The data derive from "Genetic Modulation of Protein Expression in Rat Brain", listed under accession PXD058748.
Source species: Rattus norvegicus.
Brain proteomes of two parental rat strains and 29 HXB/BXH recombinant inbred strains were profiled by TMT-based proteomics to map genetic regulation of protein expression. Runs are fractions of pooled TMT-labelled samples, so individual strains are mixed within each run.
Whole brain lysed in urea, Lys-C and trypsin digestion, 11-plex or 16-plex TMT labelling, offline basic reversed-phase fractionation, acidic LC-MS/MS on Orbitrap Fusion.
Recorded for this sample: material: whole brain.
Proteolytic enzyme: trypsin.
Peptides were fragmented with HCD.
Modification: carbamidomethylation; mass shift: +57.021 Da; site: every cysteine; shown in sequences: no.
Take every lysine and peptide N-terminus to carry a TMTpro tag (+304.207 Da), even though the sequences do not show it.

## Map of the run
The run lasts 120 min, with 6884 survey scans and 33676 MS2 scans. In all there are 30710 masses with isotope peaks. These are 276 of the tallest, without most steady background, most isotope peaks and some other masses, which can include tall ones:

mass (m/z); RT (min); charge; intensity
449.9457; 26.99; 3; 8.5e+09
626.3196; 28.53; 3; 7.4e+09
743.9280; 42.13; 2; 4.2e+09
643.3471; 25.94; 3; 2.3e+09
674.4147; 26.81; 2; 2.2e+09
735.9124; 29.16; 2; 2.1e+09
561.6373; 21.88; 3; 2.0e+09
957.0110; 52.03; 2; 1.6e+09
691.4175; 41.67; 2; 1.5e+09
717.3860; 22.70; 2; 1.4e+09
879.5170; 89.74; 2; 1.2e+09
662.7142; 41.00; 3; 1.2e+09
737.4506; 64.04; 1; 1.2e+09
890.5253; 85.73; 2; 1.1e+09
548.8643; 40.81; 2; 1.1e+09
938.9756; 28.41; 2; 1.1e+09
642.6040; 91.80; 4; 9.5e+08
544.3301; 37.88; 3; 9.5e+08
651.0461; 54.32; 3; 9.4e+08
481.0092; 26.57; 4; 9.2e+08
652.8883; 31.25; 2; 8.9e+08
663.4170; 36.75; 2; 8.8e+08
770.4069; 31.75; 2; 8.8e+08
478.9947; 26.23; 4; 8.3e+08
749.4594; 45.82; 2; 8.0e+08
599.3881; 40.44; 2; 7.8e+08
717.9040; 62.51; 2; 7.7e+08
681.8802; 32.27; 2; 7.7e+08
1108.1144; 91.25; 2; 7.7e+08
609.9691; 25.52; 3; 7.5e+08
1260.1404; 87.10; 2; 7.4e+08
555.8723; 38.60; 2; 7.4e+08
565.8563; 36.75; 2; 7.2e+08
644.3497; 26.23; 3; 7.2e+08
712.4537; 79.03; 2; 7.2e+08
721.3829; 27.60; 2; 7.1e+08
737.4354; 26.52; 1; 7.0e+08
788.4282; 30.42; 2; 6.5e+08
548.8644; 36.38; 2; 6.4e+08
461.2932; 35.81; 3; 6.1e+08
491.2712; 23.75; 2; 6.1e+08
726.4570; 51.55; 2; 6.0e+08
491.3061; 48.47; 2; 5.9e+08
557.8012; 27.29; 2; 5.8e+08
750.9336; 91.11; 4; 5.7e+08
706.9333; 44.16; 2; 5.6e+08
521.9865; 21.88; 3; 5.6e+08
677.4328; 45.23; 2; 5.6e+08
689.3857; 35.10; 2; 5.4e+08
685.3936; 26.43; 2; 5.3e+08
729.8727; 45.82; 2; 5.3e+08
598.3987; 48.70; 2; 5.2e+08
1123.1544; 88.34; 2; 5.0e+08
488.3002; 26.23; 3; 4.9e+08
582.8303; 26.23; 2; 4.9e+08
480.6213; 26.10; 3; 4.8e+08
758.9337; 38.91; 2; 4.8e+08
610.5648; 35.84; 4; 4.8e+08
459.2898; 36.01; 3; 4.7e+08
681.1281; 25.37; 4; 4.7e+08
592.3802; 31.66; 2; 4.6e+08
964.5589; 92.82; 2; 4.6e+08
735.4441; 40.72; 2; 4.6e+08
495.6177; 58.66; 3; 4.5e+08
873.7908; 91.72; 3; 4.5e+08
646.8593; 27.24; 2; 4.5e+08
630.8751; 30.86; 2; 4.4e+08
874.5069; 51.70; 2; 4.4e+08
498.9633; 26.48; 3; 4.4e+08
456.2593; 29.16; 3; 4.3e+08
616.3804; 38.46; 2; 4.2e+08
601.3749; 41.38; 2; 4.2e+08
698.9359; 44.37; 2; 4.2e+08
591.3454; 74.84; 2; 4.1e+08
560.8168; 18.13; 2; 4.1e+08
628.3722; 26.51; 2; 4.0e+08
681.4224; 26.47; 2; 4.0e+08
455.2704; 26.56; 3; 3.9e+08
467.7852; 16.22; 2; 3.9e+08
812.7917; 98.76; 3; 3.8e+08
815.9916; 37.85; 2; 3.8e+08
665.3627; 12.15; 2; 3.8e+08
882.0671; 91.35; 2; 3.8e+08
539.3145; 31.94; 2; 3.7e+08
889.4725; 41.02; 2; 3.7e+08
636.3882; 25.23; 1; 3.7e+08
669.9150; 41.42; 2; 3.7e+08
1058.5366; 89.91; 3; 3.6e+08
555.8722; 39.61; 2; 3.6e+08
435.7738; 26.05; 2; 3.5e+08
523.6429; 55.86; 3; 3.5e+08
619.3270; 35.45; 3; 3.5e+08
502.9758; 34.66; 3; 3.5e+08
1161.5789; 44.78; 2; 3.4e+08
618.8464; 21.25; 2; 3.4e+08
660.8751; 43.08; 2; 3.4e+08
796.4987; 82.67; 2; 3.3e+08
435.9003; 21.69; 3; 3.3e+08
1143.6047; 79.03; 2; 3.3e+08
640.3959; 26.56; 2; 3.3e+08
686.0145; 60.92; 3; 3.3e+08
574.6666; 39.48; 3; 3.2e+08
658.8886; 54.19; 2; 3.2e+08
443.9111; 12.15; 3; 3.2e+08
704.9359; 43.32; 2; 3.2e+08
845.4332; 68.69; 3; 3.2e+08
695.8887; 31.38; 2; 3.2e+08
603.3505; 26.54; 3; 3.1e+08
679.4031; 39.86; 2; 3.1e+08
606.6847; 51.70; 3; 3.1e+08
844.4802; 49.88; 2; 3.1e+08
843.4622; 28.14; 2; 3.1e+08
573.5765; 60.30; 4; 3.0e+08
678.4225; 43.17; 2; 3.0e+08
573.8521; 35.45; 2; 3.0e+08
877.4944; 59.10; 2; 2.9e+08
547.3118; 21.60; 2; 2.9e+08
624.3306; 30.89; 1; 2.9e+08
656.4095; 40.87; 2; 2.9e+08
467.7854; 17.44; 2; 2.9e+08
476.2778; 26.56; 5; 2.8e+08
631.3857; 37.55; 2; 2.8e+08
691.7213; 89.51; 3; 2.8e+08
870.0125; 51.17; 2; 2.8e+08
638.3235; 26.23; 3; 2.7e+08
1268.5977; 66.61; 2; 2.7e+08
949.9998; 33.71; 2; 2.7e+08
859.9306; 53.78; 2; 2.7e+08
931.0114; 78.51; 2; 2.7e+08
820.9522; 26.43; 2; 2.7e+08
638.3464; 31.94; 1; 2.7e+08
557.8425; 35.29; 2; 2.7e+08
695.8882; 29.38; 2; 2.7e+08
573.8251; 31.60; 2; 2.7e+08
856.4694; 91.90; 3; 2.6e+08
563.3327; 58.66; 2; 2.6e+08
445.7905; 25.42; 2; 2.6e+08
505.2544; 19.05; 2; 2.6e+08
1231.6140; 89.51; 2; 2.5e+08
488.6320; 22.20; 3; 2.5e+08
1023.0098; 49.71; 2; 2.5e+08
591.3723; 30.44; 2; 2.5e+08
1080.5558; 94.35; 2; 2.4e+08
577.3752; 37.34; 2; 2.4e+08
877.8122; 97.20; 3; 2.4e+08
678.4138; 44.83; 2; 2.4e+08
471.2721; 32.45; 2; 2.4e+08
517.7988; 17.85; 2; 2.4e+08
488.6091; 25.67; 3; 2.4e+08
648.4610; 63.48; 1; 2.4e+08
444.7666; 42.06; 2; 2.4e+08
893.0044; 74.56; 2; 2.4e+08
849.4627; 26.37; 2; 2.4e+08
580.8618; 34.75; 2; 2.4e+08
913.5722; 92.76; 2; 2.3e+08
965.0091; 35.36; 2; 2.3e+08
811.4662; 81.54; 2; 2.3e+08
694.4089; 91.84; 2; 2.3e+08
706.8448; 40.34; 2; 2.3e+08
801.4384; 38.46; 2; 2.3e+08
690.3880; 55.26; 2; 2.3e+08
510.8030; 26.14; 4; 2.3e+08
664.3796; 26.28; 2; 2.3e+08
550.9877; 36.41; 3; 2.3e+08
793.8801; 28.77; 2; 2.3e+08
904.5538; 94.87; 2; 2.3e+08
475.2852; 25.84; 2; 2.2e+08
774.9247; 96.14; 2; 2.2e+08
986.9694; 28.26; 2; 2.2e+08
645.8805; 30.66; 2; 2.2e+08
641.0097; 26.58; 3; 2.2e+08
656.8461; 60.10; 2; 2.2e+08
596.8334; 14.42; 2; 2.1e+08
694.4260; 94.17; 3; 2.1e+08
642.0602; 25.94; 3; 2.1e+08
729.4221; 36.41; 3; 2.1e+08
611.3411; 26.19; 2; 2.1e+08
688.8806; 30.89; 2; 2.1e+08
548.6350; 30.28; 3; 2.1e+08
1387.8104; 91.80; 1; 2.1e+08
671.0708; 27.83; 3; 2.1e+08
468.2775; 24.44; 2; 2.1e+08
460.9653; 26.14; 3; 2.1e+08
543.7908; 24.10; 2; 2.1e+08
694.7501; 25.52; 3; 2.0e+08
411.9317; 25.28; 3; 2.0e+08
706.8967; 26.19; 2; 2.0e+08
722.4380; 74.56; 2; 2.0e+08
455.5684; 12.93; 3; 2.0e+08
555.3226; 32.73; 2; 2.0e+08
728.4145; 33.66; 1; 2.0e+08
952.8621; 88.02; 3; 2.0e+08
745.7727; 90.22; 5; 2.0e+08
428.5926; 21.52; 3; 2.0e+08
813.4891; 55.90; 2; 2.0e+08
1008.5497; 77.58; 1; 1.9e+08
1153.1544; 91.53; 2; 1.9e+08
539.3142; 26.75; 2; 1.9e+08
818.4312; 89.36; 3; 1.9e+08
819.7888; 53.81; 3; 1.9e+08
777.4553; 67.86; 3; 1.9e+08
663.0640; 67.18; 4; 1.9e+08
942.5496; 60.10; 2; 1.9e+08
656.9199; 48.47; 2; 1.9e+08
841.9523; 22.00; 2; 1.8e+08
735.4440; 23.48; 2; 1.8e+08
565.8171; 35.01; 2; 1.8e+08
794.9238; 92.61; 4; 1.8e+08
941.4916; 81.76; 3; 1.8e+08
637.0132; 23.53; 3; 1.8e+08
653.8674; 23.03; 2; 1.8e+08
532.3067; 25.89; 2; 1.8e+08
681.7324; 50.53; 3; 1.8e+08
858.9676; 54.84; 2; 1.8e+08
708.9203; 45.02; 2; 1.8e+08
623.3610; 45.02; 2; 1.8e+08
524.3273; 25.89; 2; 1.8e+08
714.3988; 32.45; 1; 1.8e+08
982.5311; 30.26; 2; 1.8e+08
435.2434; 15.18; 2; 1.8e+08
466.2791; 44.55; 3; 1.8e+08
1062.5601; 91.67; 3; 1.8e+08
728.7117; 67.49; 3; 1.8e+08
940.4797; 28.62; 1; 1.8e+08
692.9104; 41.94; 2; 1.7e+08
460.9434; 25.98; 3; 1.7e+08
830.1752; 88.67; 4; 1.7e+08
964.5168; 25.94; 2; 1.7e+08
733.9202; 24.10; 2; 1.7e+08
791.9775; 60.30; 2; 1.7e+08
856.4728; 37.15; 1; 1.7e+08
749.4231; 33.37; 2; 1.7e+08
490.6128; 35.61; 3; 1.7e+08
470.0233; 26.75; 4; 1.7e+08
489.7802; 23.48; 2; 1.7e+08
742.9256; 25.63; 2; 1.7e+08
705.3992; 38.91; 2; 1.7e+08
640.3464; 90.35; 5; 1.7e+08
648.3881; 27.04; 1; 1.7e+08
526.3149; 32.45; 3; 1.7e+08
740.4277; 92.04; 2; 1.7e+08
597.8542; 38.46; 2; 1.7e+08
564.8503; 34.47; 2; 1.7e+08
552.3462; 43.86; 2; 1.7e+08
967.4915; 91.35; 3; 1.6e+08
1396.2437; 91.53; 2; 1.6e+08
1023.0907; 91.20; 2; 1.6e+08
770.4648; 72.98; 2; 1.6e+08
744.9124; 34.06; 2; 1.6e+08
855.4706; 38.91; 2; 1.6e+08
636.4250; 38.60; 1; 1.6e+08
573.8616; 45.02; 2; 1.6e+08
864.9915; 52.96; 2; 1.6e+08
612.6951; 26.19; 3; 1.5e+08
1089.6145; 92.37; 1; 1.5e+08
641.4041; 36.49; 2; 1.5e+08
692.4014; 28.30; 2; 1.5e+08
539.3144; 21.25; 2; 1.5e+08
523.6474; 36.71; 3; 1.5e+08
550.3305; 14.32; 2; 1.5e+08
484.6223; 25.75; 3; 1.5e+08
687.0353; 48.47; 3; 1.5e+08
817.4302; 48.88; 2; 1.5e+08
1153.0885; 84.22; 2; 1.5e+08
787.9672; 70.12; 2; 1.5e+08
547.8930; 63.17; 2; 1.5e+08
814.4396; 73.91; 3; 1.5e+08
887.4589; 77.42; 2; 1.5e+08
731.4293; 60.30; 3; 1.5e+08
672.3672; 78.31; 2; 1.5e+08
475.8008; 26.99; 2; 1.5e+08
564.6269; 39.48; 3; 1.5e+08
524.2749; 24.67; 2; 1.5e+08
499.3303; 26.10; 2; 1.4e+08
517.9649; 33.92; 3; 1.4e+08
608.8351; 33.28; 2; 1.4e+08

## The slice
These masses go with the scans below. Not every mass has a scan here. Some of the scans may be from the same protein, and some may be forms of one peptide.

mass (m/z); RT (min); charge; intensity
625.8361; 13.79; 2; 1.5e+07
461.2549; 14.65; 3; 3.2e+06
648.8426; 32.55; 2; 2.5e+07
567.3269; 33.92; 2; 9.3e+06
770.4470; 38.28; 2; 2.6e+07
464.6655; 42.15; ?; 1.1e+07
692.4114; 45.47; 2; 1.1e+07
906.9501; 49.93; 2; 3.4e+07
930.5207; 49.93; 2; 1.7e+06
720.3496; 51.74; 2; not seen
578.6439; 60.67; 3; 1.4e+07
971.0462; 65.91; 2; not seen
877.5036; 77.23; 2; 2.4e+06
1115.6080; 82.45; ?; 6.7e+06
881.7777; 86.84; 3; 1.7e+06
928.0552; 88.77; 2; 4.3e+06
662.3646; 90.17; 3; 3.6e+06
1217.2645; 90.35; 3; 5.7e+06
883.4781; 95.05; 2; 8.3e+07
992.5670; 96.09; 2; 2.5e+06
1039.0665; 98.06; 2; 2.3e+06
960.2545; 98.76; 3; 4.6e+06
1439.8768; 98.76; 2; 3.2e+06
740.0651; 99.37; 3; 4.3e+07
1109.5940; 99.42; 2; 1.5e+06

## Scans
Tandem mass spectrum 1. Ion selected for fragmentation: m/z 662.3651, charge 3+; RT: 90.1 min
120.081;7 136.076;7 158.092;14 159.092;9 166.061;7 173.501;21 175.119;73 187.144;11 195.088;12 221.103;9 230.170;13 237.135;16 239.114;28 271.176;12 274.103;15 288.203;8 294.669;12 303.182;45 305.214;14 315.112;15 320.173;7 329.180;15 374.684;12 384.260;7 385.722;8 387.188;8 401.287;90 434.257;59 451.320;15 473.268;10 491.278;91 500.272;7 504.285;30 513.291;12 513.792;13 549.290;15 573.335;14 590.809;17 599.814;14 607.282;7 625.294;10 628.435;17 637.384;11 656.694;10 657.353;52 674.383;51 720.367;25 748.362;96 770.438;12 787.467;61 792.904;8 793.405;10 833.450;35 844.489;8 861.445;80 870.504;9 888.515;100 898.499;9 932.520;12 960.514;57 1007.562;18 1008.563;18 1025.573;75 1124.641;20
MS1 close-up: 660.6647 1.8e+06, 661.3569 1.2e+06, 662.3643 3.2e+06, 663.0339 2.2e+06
Ion assignments: {"y1": 175.119, "y2": 288.203, "y3": 401.287, "y5": 573.335, "y6": 674.383, "y7": 787.467, "y8": 888.515, "y9": 1025.573, "y9²⁺": 513.291, "y10": 1124.641, "b1": 434.257, "b2": 491.278, "b4": 748.362, "b5": 861.445, "b6": 960.514, "b7²⁺": 549.290, "b8²⁺": 599.814, "b12²⁺": 792.904, "y1-NH3": 158.092, "y2-NH3": 271.176, "y3-NH3": 384.260, "y6-NH3": 657.353, "y6-NH3²⁺": 329.180, "y7-NH3": 770.438, "y7-NH3²⁺": 385.722, "y8-H2O": 870.504, "y9-H2O": 1007.562, "y9-H2O²⁺": 504.285, "b2-H2O": 473.268, "b8-H2O²⁺": 590.809, "a4": 720.367, "a5": 833.450, "a6": 932.520, "p-NH3³⁺": 656.694, "HT-H2O internal": 221.103, "VH internal": 237.135, "HT internal": 239.114, "TGD internal": 274.103, "GPC internal": 315.112, "ITGD internal": 387.188, "cleaved tag": 305.214, "y9²⁺+i": 513.792, "b12²⁺+i": 793.405, "y9-H2O+i": 1008.563}
Sequence: EGPCLVHTITGDLLR
Confidence: 99%
Protein: Neurobeachin (Nbea, A0A8I6AP41)

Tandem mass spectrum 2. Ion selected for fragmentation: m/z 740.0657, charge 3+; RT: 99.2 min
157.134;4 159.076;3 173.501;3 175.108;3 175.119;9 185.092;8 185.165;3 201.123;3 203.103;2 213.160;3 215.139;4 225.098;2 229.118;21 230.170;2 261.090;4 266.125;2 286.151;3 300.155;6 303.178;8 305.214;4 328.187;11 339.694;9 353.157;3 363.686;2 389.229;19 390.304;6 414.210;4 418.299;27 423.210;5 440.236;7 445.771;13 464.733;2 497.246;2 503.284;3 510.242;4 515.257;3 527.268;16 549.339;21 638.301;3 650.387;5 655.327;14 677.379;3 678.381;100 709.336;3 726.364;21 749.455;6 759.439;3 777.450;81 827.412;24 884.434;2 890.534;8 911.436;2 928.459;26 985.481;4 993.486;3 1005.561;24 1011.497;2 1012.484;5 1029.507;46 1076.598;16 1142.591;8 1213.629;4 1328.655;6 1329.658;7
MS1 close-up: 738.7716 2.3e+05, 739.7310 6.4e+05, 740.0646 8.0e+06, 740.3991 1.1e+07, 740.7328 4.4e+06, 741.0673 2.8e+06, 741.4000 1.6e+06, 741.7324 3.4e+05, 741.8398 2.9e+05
Ion assignments: {"y1": 175.119, "y2": 303.178, "y3": 440.236, "y4": 527.268, "y5": 655.327, "y6": 726.364, "y6²⁺": 363.686, "y7": 827.412, "y7²⁺": 414.210, "y8": 928.459, "y8²⁺": 464.733, "y9": 1029.507, "y9²⁺": 515.257, "y10": 1142.591, "y11": 1213.629, "y12": 1328.655, "b1": 418.299, "b2": 549.339, "b3": 678.381, "b4": 777.450, "b5": 890.534, "b6": 1005.561, "b7": 1076.598, "y2-NH3": 286.151, "y3-NH3": 423.210, "y4-NH3": 510.242, "y5-NH3": 638.301, "y6-NH3": 709.336, "y8-NH3": 911.436, "y9-H2O": 1011.497, "y9-NH3": 1012.484, "b4-H2O": 759.439, "a1": 390.304, "a3": 650.387, "a4": 749.455, "TT-CO internal": 175.108, "TT-H2O internal": 185.092, "VI-CO internal": 185.165, "EV-CO internal": 201.123, "TT internal": 203.103, "VI internal": 213.160, "IT internal": 215.139, "SH internal": 225.098, "EV internal": 229.118, "ME internal": 261.090, "HQ internal": 266.125, "IDA internal": 300.155, "VID internal": 328.187, "QSH internal": 353.157, "cleaved tag": 305.214, "y12+i": 1329.658}
Sequence: IMEVIDAITTTAQSHQR
Confidence: 99%
Protein: ATP-dependent 6-phosphofructokinase, liver type (Pfkl, P30835)

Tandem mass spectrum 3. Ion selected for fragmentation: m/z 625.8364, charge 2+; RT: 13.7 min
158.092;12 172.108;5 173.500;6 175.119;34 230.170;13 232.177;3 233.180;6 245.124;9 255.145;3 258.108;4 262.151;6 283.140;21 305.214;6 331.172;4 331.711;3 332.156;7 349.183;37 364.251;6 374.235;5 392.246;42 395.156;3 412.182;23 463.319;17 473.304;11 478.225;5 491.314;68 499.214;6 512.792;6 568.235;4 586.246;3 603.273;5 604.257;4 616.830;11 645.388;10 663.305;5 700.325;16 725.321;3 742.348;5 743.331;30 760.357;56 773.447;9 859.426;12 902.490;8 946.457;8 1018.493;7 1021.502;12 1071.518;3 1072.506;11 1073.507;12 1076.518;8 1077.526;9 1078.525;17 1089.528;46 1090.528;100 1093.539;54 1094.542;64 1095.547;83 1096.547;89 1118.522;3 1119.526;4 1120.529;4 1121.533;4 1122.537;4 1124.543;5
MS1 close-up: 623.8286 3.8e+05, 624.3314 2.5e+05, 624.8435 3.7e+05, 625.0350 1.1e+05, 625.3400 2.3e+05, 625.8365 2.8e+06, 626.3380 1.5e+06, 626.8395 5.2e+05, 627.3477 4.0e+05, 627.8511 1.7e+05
Ion assignments: {"y1": 175.119, "y2": 262.151, "y3": 349.183, "y4": 478.225, "y6": 663.305, "y6²⁺": 332.156, "y7": 760.357, "y8": 859.426, "b1": 392.246, "b2": 491.314, "b4": 645.388, "b5": 773.447, "b6": 902.490, "y1-NH3": 158.092, "y2-NH3": 245.124, "y3-H2O": 331.172, "y7-H2O": 742.348, "y7-NH3": 743.331, "b2-H2O": 473.304, "a1": 364.251, "a2": 463.319, "p-H2O²⁺": 616.830, "PGQ internal": 283.140, "PGQE internal": 412.182, "PGQES internal": 499.214, "PGQESS internal": 586.246, "cleaved tag": 305.214}
Sequence: SVPGQESSR
Confidence: 99%
Protein: Protein transport protein Sec31A (Sec31a, Q9Z2Q1)

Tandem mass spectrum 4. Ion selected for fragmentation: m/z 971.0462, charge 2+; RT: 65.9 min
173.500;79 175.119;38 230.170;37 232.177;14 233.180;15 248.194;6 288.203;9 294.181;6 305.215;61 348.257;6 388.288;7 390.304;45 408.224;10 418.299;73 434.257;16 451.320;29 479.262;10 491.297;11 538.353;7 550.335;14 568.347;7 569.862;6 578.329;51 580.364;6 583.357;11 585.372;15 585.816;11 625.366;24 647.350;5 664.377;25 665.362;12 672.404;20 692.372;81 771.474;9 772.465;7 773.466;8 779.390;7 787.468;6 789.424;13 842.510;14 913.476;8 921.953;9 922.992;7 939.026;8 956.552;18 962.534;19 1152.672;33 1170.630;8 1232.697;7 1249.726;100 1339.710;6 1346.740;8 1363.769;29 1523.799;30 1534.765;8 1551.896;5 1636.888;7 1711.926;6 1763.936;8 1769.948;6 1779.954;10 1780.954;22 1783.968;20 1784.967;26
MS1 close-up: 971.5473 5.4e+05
Ion assignments: {"y1": 175.119, "y2": 288.203, "y5": 585.372, "y6": 672.404, "y7": 771.474, "y8": 842.510, "y9": 956.552, "y11": 1152.672, "y12": 1249.726, "y12²⁺": 625.366, "y13": 1363.769, "y14": 1523.799, "b1": 418.299, "b2": 578.329, "b3": 692.372, "b4": 789.424, "b8": 1170.630, "y5-NH3": 568.347, "y12-NH3": 1232.697, "y13-NH3": 1346.740, "b10-NH3": 1339.710, "a1": 390.304, "a2": 550.335, "a3": 664.377, "p-NH3²⁺": 962.534, "PPV internal": 294.181, "NPPV internal": 408.224, "PPVNA internal": 479.262, "cleaved tag": 305.215}
Sequence: LCNPPVNAVSPTVIR
Confidence: 99%
Protein: Peroxisomal bifunctional enzyme (Ehhadh, P07896)

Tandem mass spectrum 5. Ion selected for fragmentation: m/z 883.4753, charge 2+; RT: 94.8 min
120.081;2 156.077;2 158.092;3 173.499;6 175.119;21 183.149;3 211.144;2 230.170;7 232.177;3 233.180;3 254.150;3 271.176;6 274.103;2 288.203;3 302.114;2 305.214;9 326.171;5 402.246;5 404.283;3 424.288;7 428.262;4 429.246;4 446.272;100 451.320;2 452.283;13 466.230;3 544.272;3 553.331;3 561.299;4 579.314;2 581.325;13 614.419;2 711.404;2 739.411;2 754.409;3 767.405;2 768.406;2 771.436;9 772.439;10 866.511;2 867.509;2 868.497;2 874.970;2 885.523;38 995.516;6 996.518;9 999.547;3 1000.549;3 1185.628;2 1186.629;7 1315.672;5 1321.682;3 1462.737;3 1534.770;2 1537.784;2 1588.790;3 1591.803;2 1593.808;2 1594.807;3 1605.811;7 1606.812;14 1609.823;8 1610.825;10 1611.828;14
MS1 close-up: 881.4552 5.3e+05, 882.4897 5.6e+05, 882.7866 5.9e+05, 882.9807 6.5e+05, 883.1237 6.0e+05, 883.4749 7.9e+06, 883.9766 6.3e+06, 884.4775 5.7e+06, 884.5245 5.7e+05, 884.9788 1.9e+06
Ion assignments: {"y1": 175.119, "y2": 288.203, "y4": 446.272, "y5": 561.299, "y7": 771.436, "y9": 999.547, "y10": 1185.628, "b1": 452.283, "b2": 581.325, "b3": 767.405, "b5": 995.516, "y1-NH3": 158.092, "y2-NH3": 271.176, "y4-H2O": 428.262, "y4-NH3": 429.246, "y5-NH3": 544.272, "y7-NH3": 754.409, "y8-H2O": 866.511, "a1": 424.288, "a2": 553.331, "a3": 739.411, "p-NH3²⁺": 874.970, "LP-CO internal": 183.149, "LP internal": 211.144, "DGT internal": 274.103, "WD internal": 302.114, "DLP internal": 326.171, "imm(F)": 120.081, "cleaved tag": 305.214, "y8-H2O+i": 867.509}
Sequence: FEWDLPLDGTLR
Confidence: 99%
Protein: Extended synaptotagmin-1 (Esyt1, Q9Z1X1)

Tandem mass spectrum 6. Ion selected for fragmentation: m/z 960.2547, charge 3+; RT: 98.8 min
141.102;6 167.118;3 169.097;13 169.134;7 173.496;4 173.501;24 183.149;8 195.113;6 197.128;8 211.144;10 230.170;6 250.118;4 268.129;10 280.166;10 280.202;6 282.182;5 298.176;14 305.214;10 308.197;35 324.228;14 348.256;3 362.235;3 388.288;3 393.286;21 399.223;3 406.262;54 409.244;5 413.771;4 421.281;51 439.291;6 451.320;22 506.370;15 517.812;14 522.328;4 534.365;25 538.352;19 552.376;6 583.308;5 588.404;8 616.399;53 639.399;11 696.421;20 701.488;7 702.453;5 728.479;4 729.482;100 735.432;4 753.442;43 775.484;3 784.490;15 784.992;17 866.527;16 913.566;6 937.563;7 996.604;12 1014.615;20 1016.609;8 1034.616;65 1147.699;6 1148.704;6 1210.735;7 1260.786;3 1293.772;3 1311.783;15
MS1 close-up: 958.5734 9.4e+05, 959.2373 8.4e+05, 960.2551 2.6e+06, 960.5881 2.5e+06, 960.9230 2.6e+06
Ion assignments: {"y1": 451.320, "y2": 538.352, "y3": 639.399, "y4": 696.421, "y5": 753.442, "y6": 866.527, "y7": 937.563, "y8": 1034.616, "y8²⁺": 517.812, "y9": 1147.699, "y10": 1260.786, "y13²⁺": 784.490, "b1": 406.262, "b3": 616.399, "b4": 729.482, "b6": 913.566, "b7": 1014.615, "b9": 1210.735, "b10": 1311.783, "y5-H2O": 735.432, "y8-H2O": 1016.609, "y13-H2O²⁺": 775.484, "b7-H2O": 996.604, "b10-H2O": 1293.772, "a3": 588.404, "a4": 701.488, "PA-CO internal": 141.102, "PP-CO internal": 167.118, "PA internal": 169.097, "PV-CO internal": 169.134, "PI-CO internal": 183.149, "PP internal": 195.113, "PV internal": 197.128, "PI internal": 211.144, "LPS-H2O internal": 280.166, "LPA internal": 282.182, "LPS internal": 298.176, "PPL internal": 308.197, "PIL internal": 324.228, "LPST internal": 399.223, "TPPL internal": 409.244, "PILP internal": 421.281, "PPLLL internal": 534.365, "PSTPVT internal": 583.308, "cleaved tag": 305.214, "y13²⁺+i": 784.992, "y9+i": 1148.704}
Sequence: TPILPSTPVTPPLLLPAIGGTSK
Confidence: 99%
Protein: Gamma-aminobutyric acid receptor subunit alpha-6 (Gabra6, P30191)

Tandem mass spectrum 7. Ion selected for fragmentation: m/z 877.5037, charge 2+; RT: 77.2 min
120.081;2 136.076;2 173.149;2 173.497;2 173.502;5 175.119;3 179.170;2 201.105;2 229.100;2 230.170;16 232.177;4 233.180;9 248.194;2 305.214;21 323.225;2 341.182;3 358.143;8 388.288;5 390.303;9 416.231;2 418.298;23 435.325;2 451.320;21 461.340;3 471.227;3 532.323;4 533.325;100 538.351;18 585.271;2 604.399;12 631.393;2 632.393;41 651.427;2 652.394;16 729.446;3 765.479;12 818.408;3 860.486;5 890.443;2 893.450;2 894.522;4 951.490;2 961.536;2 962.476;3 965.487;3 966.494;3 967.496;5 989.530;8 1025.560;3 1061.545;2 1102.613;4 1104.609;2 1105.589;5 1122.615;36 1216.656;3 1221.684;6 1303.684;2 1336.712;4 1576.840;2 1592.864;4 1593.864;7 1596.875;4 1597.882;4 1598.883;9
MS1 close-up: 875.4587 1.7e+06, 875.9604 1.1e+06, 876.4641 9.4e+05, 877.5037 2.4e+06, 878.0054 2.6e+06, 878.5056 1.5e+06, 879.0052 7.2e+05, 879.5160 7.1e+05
Ion assignments: {"y1": 451.320, "y2": 538.351, "y3": 652.394, "y4": 765.479, "y5": 894.522, "y6": 1025.560, "y7": 1122.615, "y8": 1221.684, "y9": 1336.712, "b1": 418.298, "b2": 533.325, "b3": 632.393, "b4": 729.446, "b5": 860.486, "b6": 989.530, "b7": 1102.613, "b8": 1216.656, "b9": 1303.684, "y7-H2O": 1104.609, "y7-NH3": 1105.589, "a1": 390.303, "a3": 604.399, "a6": 961.536, "PM-CO internal": 201.105, "PM internal": 229.100, "PME internal": 358.143, "PMEL internal": 471.227, "PMELN internal": 585.271, "cleaved tag": 305.214}
Sequence: LDVPMELNSK
Confidence: 99%
Protein: Basal cell adhesion molecule (Bcam, Q9ESS6)

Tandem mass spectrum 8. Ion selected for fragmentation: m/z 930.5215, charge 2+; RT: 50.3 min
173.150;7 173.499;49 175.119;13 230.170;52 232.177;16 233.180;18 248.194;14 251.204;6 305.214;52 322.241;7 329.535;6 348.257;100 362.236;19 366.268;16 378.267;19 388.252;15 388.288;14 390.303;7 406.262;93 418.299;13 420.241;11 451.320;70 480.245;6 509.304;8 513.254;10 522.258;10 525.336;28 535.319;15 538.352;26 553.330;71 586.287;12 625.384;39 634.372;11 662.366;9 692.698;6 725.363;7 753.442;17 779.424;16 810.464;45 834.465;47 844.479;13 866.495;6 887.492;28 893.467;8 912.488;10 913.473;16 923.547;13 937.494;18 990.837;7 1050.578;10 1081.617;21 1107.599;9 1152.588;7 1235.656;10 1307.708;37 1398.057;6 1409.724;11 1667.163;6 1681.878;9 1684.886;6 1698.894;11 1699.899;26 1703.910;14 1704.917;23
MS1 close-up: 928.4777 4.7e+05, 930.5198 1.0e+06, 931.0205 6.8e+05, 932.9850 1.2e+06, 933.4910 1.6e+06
Ion assignments: {"y1": 451.320, "y2": 538.352, "y3": 625.384, "y4": 753.442, "y5": 810.464, "y6": 923.547, "y8": 1081.617, "y10": 1307.708, "b1": 406.262, "b2": 553.330, "b4": 779.424, "b6": 937.494, "b7": 1050.578, "b8": 1107.599, "b9": 1235.656, "b11": 1409.724, "b2-H2O": 535.319, "a1": 378.267, "a2": 525.336, "cleaved tag": 305.214}
Sequence: TFPEGTLGQSSK
Confidence: 99%
Protein: GRB2-associated binding protein 1 (Gab1, A0ABK0M2Z7)

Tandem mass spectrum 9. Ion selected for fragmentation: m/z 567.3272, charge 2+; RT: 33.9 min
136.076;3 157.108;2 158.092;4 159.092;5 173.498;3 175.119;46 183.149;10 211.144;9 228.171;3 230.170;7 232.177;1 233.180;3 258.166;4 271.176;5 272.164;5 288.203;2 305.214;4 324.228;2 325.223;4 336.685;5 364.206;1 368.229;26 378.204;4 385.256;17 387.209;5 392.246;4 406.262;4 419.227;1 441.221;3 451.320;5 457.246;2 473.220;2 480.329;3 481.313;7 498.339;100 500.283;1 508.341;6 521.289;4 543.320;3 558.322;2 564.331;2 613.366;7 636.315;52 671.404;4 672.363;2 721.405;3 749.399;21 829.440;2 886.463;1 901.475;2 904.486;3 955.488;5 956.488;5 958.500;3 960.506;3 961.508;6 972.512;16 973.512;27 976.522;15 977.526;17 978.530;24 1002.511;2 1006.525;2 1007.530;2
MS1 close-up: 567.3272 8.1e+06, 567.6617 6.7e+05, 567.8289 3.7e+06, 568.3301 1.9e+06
Ion assignments: {"y1": 175.119, "y2": 288.203, "y3": 385.256, "y4": 498.339, "y5": 613.366, "b1": 392.246, "b2": 521.289, "b3": 636.315, "b4": 749.399, "y1-H2O": 157.108, "y1-NH3": 158.092, "y2-NH3": 271.176, "y3-NH3": 368.229, "y4-H2O": 480.329, "y4-NH3": 481.313, "a4": 721.405, "p-H2O²⁺": 558.322, "LP-CO internal": 183.149, "LP internal": 211.144, "LPL internal": 324.228, "cleaved tag": 305.214}
Sequence: SEDLPLR
Confidence: 99%
Protein: Extended synaptotagmin-1 (Esyt1, Q9Z1X1)

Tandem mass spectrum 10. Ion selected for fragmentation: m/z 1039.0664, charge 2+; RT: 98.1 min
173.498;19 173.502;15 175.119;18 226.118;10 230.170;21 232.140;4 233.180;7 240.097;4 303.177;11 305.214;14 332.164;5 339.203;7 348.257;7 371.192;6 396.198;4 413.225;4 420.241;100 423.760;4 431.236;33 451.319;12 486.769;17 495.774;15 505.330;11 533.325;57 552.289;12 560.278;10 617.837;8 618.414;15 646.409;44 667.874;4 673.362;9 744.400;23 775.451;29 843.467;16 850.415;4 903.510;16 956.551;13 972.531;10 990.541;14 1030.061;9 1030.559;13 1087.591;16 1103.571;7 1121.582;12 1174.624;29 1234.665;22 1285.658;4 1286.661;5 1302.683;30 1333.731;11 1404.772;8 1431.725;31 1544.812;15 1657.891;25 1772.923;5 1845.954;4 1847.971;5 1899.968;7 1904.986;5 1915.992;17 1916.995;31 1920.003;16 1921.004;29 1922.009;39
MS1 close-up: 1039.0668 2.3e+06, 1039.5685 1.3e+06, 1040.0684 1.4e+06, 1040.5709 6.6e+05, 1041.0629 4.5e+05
Ion assignments: {"y1": 175.119, "y2": 232.140, "y3": 303.177, "y4": 431.236, "y5": 560.278, "y6": 673.362, "y7": 744.400, "y8": 843.467, "y9": 956.551, "y10": 1087.591, "y11": 1174.624, "y12": 1302.683, "y13": 1431.725, "y14": 1544.812, "y15": 1657.891, "b1": 420.241, "b2": 533.325, "b3": 646.409, "b4": 775.451, "b5": 903.510, "b6": 990.541, "b7": 1121.582, "b8": 1234.665, "b9": 1333.731, "b10": 1404.772, "y4-H2O": 413.225, "y12-NH3": 1285.658, "b6-H2O": 972.531, "b7-H2O": 1103.571, "a2": 505.330, "a3": 618.414, "p-H2O²⁺": 1030.061, "p-NH3²⁺": 1030.559, "SML internal": 332.164, "IEQ internal": 371.192, "cleaved tag": 305.214, "y12-NH3+i": 1286.661}
Sequence: DLIEQSMLVALEQAGR
Confidence: 99%
Protein: ubiquitinyl hydrolase 1 (Otud7b, A0A0G2K5N0)

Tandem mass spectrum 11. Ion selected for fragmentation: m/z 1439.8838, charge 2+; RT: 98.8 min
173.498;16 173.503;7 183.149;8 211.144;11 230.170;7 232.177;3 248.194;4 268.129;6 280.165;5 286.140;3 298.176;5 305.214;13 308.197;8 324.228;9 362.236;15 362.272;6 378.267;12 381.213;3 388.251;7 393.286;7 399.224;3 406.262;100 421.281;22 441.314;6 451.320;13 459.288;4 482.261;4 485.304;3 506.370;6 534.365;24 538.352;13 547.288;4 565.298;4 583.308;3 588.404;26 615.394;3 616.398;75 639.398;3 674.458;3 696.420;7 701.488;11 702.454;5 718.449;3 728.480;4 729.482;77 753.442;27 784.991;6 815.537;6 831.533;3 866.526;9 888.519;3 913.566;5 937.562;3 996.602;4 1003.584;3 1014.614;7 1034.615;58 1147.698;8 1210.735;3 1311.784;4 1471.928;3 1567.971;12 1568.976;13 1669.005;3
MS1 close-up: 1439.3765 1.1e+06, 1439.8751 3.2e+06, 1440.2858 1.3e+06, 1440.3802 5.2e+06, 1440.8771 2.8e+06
Same neutral mass as scan 6, in a different charge state and at about the same time. The peaks in common include that scan's y2, y3, y4, y5, y6, y7, y8 and y9.
Ion assignments: {"y1": 451.320, "y2": 538.352, "y3": 639.398, "y4": 696.420, "y5": 753.442, "y6": 866.526, "y7": 937.562, "y8": 1034.615, "y9": 1147.698, "y13": 1567.971, "b1": 406.262, "b3": 616.398, "b4": 729.482, "b6": 913.566, "b7": 1014.614, "b9": 1210.735, "b10": 1311.784, "b2-H2O": 485.304, "b7-H2O": 996.602, "a1": 378.267, "a3": 588.404, "a4": 701.488, "PI-CO internal": 183.149, "PI internal": 211.144, "PST-H2O internal": 268.129, "LPS-H2O internal": 280.165, "PST internal": 286.140, "LPS internal": 298.176, "PPL internal": 308.197, "PIL internal": 324.228, "LPST internal": 399.224, "PILP internal": 421.281, "PSTPV internal": 482.261, "PPLLL internal": 534.365, "PSTPVT internal": 583.308, "cleaved tag": 305.214, "y13+i": 1568.976}
Sequence: TPILPSTPVTPPLLLPAIGGTSK
Confidence: 99%
Protein: Gamma-aminobutyric acid receptor subunit alpha-6 (Gabra6, P30191)

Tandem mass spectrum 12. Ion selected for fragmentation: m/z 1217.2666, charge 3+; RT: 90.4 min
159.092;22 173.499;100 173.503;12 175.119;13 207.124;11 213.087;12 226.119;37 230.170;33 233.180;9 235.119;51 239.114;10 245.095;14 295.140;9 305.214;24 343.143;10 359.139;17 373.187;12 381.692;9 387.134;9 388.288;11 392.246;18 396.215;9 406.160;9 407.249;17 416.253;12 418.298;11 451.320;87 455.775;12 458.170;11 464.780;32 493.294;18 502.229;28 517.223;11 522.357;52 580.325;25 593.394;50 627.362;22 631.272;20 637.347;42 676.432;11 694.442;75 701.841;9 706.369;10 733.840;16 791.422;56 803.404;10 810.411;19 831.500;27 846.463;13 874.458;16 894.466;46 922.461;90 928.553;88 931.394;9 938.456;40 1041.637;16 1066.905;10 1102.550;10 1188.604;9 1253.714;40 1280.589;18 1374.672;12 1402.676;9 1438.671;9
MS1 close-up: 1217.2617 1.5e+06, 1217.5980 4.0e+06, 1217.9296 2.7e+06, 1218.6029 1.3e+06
Ion assignments: {"y1": 451.320, "y2": 522.357, "y3": 593.394, "y4": 694.442, "y5": 831.500, "y5²⁺": 416.253, "y6": 928.553, "y6²⁺": 464.780, "y7": 1041.637, "y9": 1253.714, "y9²⁺": 627.362, "b1": 392.246, "b2": 493.294, "b3": 580.325, "b4": 637.347, "b6": 791.422, "b7": 922.461, "b10": 1280.589, "y4-H2O": 676.432, "y5-H2O²⁺": 407.249, "y6-H2O²⁺": 455.775, "b9-CH4SO": 1102.550, "b11-CH4SO": 1402.676, "a7": 894.466, "PH-CO internal": 207.124, "PD internal": 213.087, "PQ internal": 226.119, "PH internal": 235.119, "HT internal": 239.114, "PM[Oxidation] internal": 245.095, "GPGM internal": 343.143, "PM[Oxidation]N internal": 359.139, "PQF internal": 373.187, "FEE internal": 406.160, "PQFE internal": 502.229, "PQFEE internal": 631.272, "imm(W)": 159.092, "cleaved tag": 305.214}
Sequence: STSGPGMPM[Oxidation]NWPQFEEWNPDLPHTAAK
Confidence: 65%
Competing matches: STSGPGM[Oxidation]PMNWPQFEEWNPDLPHTAAK, 35%
These differ only in where the modification sits.
Protein: Protein kinase C and casein kinase substrate in neurons protein 1 (Pacsin1, Q9Z0W5)

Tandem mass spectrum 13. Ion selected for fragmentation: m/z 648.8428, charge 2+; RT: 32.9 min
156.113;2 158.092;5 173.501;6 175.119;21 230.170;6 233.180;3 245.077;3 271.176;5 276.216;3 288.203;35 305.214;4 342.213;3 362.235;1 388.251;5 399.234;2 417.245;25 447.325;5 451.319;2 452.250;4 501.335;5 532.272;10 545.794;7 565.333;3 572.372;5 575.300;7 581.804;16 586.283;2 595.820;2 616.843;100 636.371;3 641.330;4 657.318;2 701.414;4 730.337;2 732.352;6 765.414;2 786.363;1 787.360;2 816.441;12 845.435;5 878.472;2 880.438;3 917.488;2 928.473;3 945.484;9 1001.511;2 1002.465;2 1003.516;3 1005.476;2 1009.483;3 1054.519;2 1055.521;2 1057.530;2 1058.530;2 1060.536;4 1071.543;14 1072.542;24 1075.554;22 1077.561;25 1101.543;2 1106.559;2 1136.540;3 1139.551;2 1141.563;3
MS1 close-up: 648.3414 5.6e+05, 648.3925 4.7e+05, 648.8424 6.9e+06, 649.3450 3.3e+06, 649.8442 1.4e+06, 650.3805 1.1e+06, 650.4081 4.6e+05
Ion assignments: {"y1": 175.119, "y2": 288.203, "y3": 417.245, "y4": 532.272, "y6": 732.352, "y7": 845.435, "b1": 452.250, "b2": 565.333, "b3": 636.371, "b4": 765.414, "b5": 880.438, "b6": 1009.483, "y1-NH3": 158.092, "y2-NH3": 271.176, "y3-H2O": 399.234, "b2-CH4SO": 501.335, "b3-CH4SO": 572.372, "b4-CH4SO": 701.414, "b5-CH4SO": 816.441, "b6-CH4SO": 945.484, "p-CH4SO²⁺": 616.843, "cleaved tag": 305.214}
Sequence: M[Oxidation]LAEDELR
Confidence: 99%
Protein: ADP-ribosylation factor 1 (Arf1, P84079) (or a close relative)

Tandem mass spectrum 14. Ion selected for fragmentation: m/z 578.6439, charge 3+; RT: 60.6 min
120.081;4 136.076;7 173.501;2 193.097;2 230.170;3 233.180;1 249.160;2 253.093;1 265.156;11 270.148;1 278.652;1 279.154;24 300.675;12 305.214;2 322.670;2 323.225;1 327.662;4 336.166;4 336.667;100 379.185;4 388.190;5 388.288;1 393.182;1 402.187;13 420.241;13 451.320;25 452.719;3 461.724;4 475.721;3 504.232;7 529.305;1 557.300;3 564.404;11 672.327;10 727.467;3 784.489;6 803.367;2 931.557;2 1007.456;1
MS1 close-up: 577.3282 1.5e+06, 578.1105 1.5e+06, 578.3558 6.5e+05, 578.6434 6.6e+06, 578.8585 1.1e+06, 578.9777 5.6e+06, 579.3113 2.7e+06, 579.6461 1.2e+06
Ion assignments: {"y1": 451.320, "y2": 564.404, "y3": 727.467, "y4": 784.489, "y5": 931.557, "b1": 420.241, "b2": 557.300, "b2²⁺": 279.154, "b3": 672.327, "b3²⁺": 336.667, "b4": 803.367, "b4²⁺": 402.187, "b5²⁺": 475.721, "b6": 1007.456, "b6²⁺": 504.232, "b2-H2O²⁺": 270.148, "b3-H2O²⁺": 327.662, "b4-H2O²⁺": 393.182, "a2": 529.305, "HD internal": 253.093, "imm(F)": 120.081, "imm(Y)": 136.076, "cleaved tag": 305.214}
Sequence: DHDMFGYIK
Confidence: 99%
Protein: NADH dehydrogenase [ubiquinone] 1 subunit C2 (Ndufc2, A6I691)

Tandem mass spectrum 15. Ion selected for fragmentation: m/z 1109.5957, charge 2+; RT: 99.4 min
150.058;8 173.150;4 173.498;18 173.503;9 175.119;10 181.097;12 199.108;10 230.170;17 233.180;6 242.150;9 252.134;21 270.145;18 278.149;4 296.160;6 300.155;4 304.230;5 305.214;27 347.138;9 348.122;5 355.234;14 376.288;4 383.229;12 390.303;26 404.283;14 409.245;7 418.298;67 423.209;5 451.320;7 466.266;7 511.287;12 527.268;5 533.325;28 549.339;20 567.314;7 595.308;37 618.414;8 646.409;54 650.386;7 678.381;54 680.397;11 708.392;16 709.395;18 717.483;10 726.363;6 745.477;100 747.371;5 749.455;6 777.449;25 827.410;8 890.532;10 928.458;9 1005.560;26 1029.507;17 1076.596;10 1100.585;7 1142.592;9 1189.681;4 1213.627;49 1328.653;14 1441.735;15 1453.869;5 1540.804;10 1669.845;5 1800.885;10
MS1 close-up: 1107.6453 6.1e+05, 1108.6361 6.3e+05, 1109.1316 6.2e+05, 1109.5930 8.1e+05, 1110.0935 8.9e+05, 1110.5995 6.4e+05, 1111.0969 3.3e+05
Same neutral mass as scan 2, at another charge and at about the same time. Shared peaks include scan 2's y4, y6, y7, y8, y9, y10, y11 and y12.
Ion assignments: {"y1": 175.119, "y4": 527.268, "y6": 726.363, "y7": 827.410, "y8": 928.458, "y9": 1029.507, "y10": 1142.592, "y11": 1213.627, "y12": 1328.653, "y13": 1441.735, "y14": 1540.804, "y15": 1669.845, "y16": 1800.885, "b1": 418.298, "b2": 549.339, "b3": 678.381, "b4": 777.449, "b5": 890.532, "b6": 1005.560, "b7": 1076.596, "b8": 1189.681, "y3-NH3": 423.209, "a1": 390.303, "a3": 650.386, "a4": 749.455, "p-H2O²⁺": 1100.585, "IDA internal": 300.155, "cleaved tag": 305.214}
Sequence: IMEVIDAITTTAQSHQR
Confidence: 99%
Protein: ATP-dependent 6-phosphofructokinase, liver type (Pfkl, P30835)

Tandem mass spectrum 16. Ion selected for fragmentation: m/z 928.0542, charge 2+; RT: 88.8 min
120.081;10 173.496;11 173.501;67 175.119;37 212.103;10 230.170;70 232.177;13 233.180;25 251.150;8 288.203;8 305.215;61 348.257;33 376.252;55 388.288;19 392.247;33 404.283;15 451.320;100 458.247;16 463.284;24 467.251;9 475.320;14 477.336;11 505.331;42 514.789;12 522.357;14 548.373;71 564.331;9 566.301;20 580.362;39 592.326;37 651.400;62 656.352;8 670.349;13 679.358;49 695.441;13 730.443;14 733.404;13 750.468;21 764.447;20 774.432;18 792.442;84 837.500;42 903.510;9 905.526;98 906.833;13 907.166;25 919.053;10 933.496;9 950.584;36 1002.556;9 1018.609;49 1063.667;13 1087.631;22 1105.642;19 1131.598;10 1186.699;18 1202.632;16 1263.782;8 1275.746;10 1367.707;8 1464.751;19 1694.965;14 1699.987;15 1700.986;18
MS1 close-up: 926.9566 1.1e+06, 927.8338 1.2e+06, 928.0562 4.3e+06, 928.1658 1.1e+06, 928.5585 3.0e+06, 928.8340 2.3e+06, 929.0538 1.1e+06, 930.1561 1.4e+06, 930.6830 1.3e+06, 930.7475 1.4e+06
Ion assignments: {"y1": 451.320, "y2": 580.362, "y3": 651.400, "y4": 750.468, "y5": 837.500, "y6": 950.584, "y7": 1063.667, "y9": 1263.782, "b1": 376.252, "b2": 463.284, "b3": 592.326, "b4": 679.358, "b5": 792.442, "b6": 905.526, "b7": 1018.609, "b8": 1105.642, "b10": 1275.746, "b5-H2O": 774.432, "b8-H2O": 1087.631, "b9-H2O": 1186.699, "a1": 348.257, "a3": 564.331, "a5": 764.447, "p-H2O²⁺": 919.053, "cleaved tag": 305.215}
Sequence: ASESLILSVAEK
Confidence: 99%
Protein: MIA SH3 domain ER export factor 3 (Mia3, A0ABK0LMS4)

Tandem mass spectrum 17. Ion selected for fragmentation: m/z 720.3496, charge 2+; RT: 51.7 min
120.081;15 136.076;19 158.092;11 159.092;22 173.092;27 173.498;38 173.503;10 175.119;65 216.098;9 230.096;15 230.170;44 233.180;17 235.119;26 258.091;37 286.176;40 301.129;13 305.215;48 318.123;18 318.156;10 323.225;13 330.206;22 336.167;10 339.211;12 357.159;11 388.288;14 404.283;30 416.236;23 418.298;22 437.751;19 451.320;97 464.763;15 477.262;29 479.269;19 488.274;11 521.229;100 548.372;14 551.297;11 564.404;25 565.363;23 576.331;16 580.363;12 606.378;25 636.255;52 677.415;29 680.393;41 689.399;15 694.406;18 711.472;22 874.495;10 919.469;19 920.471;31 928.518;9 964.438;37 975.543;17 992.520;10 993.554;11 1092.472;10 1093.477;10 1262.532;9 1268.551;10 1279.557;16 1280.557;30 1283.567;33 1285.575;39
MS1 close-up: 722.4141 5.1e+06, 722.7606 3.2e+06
Ion assignments: {"y1": 175.119, "y3": 521.229, "y4": 636.255, "b2": 477.262, "b3": 576.331, "b6": 919.469, "y1-NH3": 158.092, "y2-NH3": 318.123, "imm(W)": 159.092, "cleaved tag": 305.215}
Sequence: GDVIDDWCR
Confidence: 98%
Protein: Astrotactin-2 (Astn2, A0A096MK06)

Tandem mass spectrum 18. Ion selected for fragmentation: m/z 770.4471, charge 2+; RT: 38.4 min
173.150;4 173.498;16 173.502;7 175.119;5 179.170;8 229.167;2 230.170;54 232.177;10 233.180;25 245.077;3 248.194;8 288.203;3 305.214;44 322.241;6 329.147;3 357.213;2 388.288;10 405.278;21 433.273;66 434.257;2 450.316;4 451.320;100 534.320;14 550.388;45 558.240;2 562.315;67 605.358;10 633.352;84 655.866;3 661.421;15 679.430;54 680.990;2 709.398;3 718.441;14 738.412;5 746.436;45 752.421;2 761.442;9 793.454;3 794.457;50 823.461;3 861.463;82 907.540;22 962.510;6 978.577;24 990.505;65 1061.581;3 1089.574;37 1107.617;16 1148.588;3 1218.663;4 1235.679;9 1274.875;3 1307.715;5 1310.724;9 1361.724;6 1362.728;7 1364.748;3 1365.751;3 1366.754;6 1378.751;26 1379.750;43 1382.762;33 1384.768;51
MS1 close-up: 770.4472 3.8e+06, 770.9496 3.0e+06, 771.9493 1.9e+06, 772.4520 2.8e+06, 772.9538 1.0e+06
Ion assignments: {"y1": 451.320, "y2": 550.388, "y3": 679.430, "y4": 794.457, "y5": 907.540, "y6": 978.577, "y7": 1107.617, "b1": 433.273, "b2": 562.315, "b3": 633.352, "b4": 746.436, "b5": 861.463, "b6": 990.505, "b7": 1089.574, "y3-H2O": 661.421, "a1": 405.278, "a2": 534.320, "a3": 605.358, "a4": 718.441, "a6": 962.510, "a7": 1061.581, "p-H2O²⁺": 761.442, "DE internal": 245.077, "cleaved tag": 305.214}
Sequence: QEAIDEVK
Confidence: 99%
Protein: Rab GTPase-binding effector protein 1 (Rabep1, O35550)

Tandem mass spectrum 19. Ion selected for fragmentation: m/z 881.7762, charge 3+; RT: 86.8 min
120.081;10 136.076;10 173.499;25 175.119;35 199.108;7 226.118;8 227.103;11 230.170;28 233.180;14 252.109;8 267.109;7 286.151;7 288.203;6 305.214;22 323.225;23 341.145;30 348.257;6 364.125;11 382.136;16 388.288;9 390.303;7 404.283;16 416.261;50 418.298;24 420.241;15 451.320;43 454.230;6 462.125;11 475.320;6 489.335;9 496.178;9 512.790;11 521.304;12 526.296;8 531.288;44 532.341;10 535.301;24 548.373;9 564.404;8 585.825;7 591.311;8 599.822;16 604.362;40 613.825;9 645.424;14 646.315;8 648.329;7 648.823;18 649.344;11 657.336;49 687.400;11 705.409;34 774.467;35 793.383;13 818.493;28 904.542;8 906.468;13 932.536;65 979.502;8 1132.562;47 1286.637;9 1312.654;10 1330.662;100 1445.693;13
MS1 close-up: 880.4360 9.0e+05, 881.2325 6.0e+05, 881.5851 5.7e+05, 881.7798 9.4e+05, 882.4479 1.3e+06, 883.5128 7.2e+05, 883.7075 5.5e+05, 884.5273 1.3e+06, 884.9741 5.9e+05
Ion assignments: {"y1": 175.119, "y3": 416.261, "y4": 531.288, "y5": 646.315, "y6": 793.383, "y7": 906.468, "y9": 1132.562, "y11": 1330.662, "y12": 1445.693, "b1": 418.298, "b2": 489.335, "b3": 604.362, "b4": 705.409, "b5": 818.493, "b6": 932.536, "b7²⁺": 535.301, "b8²⁺": 599.822, "b9²⁺": 657.336, "y2-NH3": 286.151, "y11-H2O": 1312.654, "b4-H2O": 687.400, "b7-H2O²⁺": 526.296, "b8-NH3²⁺": 591.311, "b9-H2O²⁺": 648.329, "b9-NH3²⁺": 648.823, "a1": 390.303, "a6": 904.542, "PT internal": 199.108, "PE internal": 227.103, "NH internal": 252.109, "HE internal": 267.109, "HED-H2O internal": 364.125, "HED internal": 382.136, "NHED internal": 496.178, "imm(F)": 120.081, "cleaved tag": 305.214}
Sequence: LADTLNHEDPTPEIFDDIQR
Confidence: 99%
Protein: Sorting nexin 13 (Snx13, A0A8I6GI34)

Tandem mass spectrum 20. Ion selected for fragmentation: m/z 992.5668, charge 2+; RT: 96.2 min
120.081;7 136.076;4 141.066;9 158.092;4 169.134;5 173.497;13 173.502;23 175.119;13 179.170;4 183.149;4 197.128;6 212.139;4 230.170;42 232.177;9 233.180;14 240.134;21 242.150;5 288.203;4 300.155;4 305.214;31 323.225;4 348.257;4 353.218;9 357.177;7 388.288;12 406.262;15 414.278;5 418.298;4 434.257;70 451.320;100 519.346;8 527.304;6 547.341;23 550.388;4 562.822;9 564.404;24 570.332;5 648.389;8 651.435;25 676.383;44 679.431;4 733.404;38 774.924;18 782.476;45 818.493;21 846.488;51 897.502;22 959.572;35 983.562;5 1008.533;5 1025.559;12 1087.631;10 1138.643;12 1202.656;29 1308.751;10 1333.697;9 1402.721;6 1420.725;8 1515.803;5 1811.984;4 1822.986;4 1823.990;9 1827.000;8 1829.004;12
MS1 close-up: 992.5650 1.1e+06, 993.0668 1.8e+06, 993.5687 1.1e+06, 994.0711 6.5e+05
Ion assignments: {"y1": 451.320, "y2": 564.404, "y3": 651.435, "y4": 782.476, "y5": 897.502, "y6": 1025.559, "y7": 1138.643, "y9": 1308.751, "b1": 434.257, "b2": 547.341, "b3": 676.383, "b4": 733.404, "b5": 846.488, "b6": 959.572, "b7": 1087.631, "b8": 1202.656, "b9": 1333.697, "b10": 1420.725, "y6-NH3": 1008.533, "b10-H2O": 1402.721, "b11-H2O": 1515.803, "a1": 406.262, "a2": 519.346, "a3": 648.389, "a5": 818.493, "p-H2O²⁺": 983.562, "LQ internal": 242.150, "LEG internal": 300.155, "LQD internal": 357.177, "cleaved tag": 305.214}
Sequence: ELEGLLQDMSIK
Confidence: 99%
Protein: MIA SH3 domain ER export factor 3 (Mia3, A0ABK0LMS4)

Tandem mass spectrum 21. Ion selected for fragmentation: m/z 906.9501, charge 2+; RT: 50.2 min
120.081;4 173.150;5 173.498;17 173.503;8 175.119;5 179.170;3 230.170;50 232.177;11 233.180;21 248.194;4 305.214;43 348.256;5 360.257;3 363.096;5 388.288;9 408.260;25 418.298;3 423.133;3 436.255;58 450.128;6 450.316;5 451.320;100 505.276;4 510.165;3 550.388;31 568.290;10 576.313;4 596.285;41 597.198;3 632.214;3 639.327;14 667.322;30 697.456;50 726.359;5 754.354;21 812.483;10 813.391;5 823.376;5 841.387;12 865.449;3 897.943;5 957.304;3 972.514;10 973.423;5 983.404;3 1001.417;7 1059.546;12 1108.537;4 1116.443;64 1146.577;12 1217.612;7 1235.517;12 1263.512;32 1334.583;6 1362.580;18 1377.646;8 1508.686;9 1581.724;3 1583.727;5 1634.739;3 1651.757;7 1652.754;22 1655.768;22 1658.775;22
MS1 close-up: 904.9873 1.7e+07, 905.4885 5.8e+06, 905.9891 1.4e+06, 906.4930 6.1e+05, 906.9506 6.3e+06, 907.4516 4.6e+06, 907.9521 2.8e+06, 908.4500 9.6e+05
Ion assignments: {"y1": 451.320, "y2": 550.388, "y3": 697.456, "y4": 812.483, "y5": 972.514, "y6": 1059.546, "y7": 1146.577, "y8": 1217.612, "y9": 1377.646, "b1": 436.255, "b2": 596.285, "b3": 667.322, "b4": 754.354, "b5": 841.387, "b6": 1001.417, "b7": 1116.443, "b8": 1263.512, "b9": 1362.580, "b5-H2O": 823.376, "b6-H2O": 983.404, "a1": 408.260, "a2": 568.290, "a3": 639.327, "a4": 726.359, "a5": 813.391, "a6": 973.423, "a8": 1235.517, "a9": 1334.583, "p-H2O²⁺": 897.943, "SCD internal": 363.096, "CDF internal": 423.133, "SSCD internal": 450.128, "SCDF internal": 510.165, "imm(F)": 120.081, "cleaved tag": 305.214}
Sequence: MCASSCDFVK
Confidence: 99%
Protein: Lymphocyte antigen 6H (Ly6h, F1LNW6)

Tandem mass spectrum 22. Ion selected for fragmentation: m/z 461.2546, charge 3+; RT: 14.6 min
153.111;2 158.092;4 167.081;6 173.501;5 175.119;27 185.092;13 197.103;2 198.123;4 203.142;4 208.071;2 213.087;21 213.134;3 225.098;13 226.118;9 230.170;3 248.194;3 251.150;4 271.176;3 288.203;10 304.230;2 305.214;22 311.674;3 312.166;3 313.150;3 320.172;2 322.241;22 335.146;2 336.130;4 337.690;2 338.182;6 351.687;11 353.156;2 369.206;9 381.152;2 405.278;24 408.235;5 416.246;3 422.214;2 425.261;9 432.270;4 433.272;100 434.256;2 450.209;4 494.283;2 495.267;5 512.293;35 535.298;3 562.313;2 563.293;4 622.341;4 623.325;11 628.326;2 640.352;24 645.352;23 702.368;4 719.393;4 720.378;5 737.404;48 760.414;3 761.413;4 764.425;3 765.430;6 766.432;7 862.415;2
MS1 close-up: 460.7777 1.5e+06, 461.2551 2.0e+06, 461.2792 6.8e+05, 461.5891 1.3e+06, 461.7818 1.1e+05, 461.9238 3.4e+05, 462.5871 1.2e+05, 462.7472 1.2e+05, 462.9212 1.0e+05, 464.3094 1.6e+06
Ion assignments: {"y1": 175.119, "y2": 288.203, "y3": 425.261, "y3²⁺": 213.134, "y4": 512.293, "y5": 640.352, "y6": 737.404, "y6²⁺": 369.206, "b1": 433.272, "b3": 645.352, "y1-NH3": 158.092, "y2-NH3": 271.176, "y3-NH3": 408.235, "y4-H2O": 494.283, "y4-NH3": 495.267, "y5-H2O": 622.341, "y5-NH3": 623.325, "y5-H2O²⁺": 311.674, "y5-NH3²⁺": 312.166, "y6-H2O": 719.393, "y6-NH3": 720.378, "b3-NH3": 628.326, "a1": 405.278, "PD-CO internal": 185.092, "SH-CO internal": 197.103, "PQ-CO internal": 198.123, "PD internal": 213.087, "SH internal": 225.098, "PQ internal": 226.118, "HL internal": 251.150, "PQS internal": 313.150, "SHL-H2O internal": 320.172, "QSH-H2O internal": 335.146, "SHL internal": 338.182, "QSH internal": 353.156, "PQSH internal": 450.209, "PQSHL internal": 563.293, "cleaved tag": 305.214}
Sequence: QPDPQSHLR
Confidence: 99%
Protein: Calpastatin (Cast, P27321)

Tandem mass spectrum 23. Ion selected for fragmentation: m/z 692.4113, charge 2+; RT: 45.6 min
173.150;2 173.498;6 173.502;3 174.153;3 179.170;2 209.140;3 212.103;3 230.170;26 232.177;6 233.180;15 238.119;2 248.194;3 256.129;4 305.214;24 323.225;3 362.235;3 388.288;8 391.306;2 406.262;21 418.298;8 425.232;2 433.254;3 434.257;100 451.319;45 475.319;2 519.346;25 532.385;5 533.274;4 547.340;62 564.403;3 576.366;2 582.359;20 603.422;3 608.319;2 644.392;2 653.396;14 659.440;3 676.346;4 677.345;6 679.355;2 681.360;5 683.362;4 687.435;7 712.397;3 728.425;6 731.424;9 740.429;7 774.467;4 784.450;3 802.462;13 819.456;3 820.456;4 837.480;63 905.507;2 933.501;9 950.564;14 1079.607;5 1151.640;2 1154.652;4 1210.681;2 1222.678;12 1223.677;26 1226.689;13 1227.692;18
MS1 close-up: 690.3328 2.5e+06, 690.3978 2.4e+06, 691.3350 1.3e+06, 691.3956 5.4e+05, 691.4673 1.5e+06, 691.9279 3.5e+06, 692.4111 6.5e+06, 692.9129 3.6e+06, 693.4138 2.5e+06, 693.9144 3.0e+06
Ion assignments: {"y1": 451.319, "y2": 582.359, "y3": 653.396, "y4": 740.429, "y5": 837.480, "y6": 950.564, "b1": 434.257, "b2": 547.340, "b3": 644.392, "b4": 731.424, "b5": 802.462, "b6": 933.501, "y5-NH3": 820.456, "b5-H2O": 784.450, "a1": 406.262, "a2": 519.346, "a5": 774.467, "a6": 905.507, "PSA-H2O internal": 238.119, "PSA internal": 256.129, "cleaved tag": 305.214}
Sequence: ELPSAMK
Confidence: 99%
Protein: Annexin A2 (Anxa2, Q07936)

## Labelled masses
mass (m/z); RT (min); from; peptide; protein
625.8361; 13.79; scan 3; SVPGQESSR; Sec31a
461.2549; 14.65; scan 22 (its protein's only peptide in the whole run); QPDPQSHLR; Cast (rests on one peptide)
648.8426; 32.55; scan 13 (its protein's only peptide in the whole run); M[Oxidation]LAEDELR; Arf1 (or a close relative) (rests on one peptide)
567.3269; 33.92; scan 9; SEDLPLR; Esyt1
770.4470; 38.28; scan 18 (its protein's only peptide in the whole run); QEAIDEVK; Rabep1 (rests on one peptide)
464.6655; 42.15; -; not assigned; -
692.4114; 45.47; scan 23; ELPSAMK; Anxa2
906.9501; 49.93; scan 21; MCASSCDFVK; Ly6h
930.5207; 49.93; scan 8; TFPEGTLGQSSK; Gab1
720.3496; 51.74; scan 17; GDVIDDWCR; Astn2
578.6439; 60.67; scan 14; DHDMFGYIK; Ndufc2
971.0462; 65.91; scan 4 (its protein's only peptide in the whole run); LCNPPVNAVSPTVIR; Ehhadh (rests on one peptide)
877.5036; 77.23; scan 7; LDVPMELNSK; Bcam
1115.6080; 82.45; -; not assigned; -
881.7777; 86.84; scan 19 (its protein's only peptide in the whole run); LADTLNHEDPTPEIFDDIQR; Snx13 (rests on one peptide)
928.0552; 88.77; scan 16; ASESLILSVAEK; Mia3
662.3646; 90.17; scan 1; EGPCLVHTITGDLLR; Nbea
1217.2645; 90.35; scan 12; STSGPGMPM[Oxidation]NWPQFEEWNPDLPHTAAK (site uncertain); Pacsin1
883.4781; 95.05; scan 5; FEWDLPLDGTLR; Esyt1
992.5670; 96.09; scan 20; ELEGLLQDMSIK; Mia3
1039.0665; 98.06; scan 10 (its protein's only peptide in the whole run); DLIEQSMLVALEQAGR; Otud7b (rests on one peptide)
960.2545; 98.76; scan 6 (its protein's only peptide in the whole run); TPILPSTPVTPPLLLPAIGGTSK; Gabra6 (rests on one peptide)
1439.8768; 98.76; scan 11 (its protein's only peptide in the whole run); TPILPSTPVTPPLLLPAIGGTSK; Gabra6 (rests on one peptide)
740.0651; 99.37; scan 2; IMEVIDAITTTAQSHQR; Pfkl
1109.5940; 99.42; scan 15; IMEVIDAITTTAQSHQR; Pfkl

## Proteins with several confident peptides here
- Scans 5 and 9: 2 peptides of Extended synaptotagmin-1 (Esyt1, Q9Z1X1). These scans cover residues 796-802 and 1025-1036 of its 1088 residues.
- Scans 16 and 20: 2 peptides of MIA SH3 domain ER export factor 3 (Mia3, A0ABK0LMS4). These scans cover residues 935-946 and 969-980 of its 1968 residues.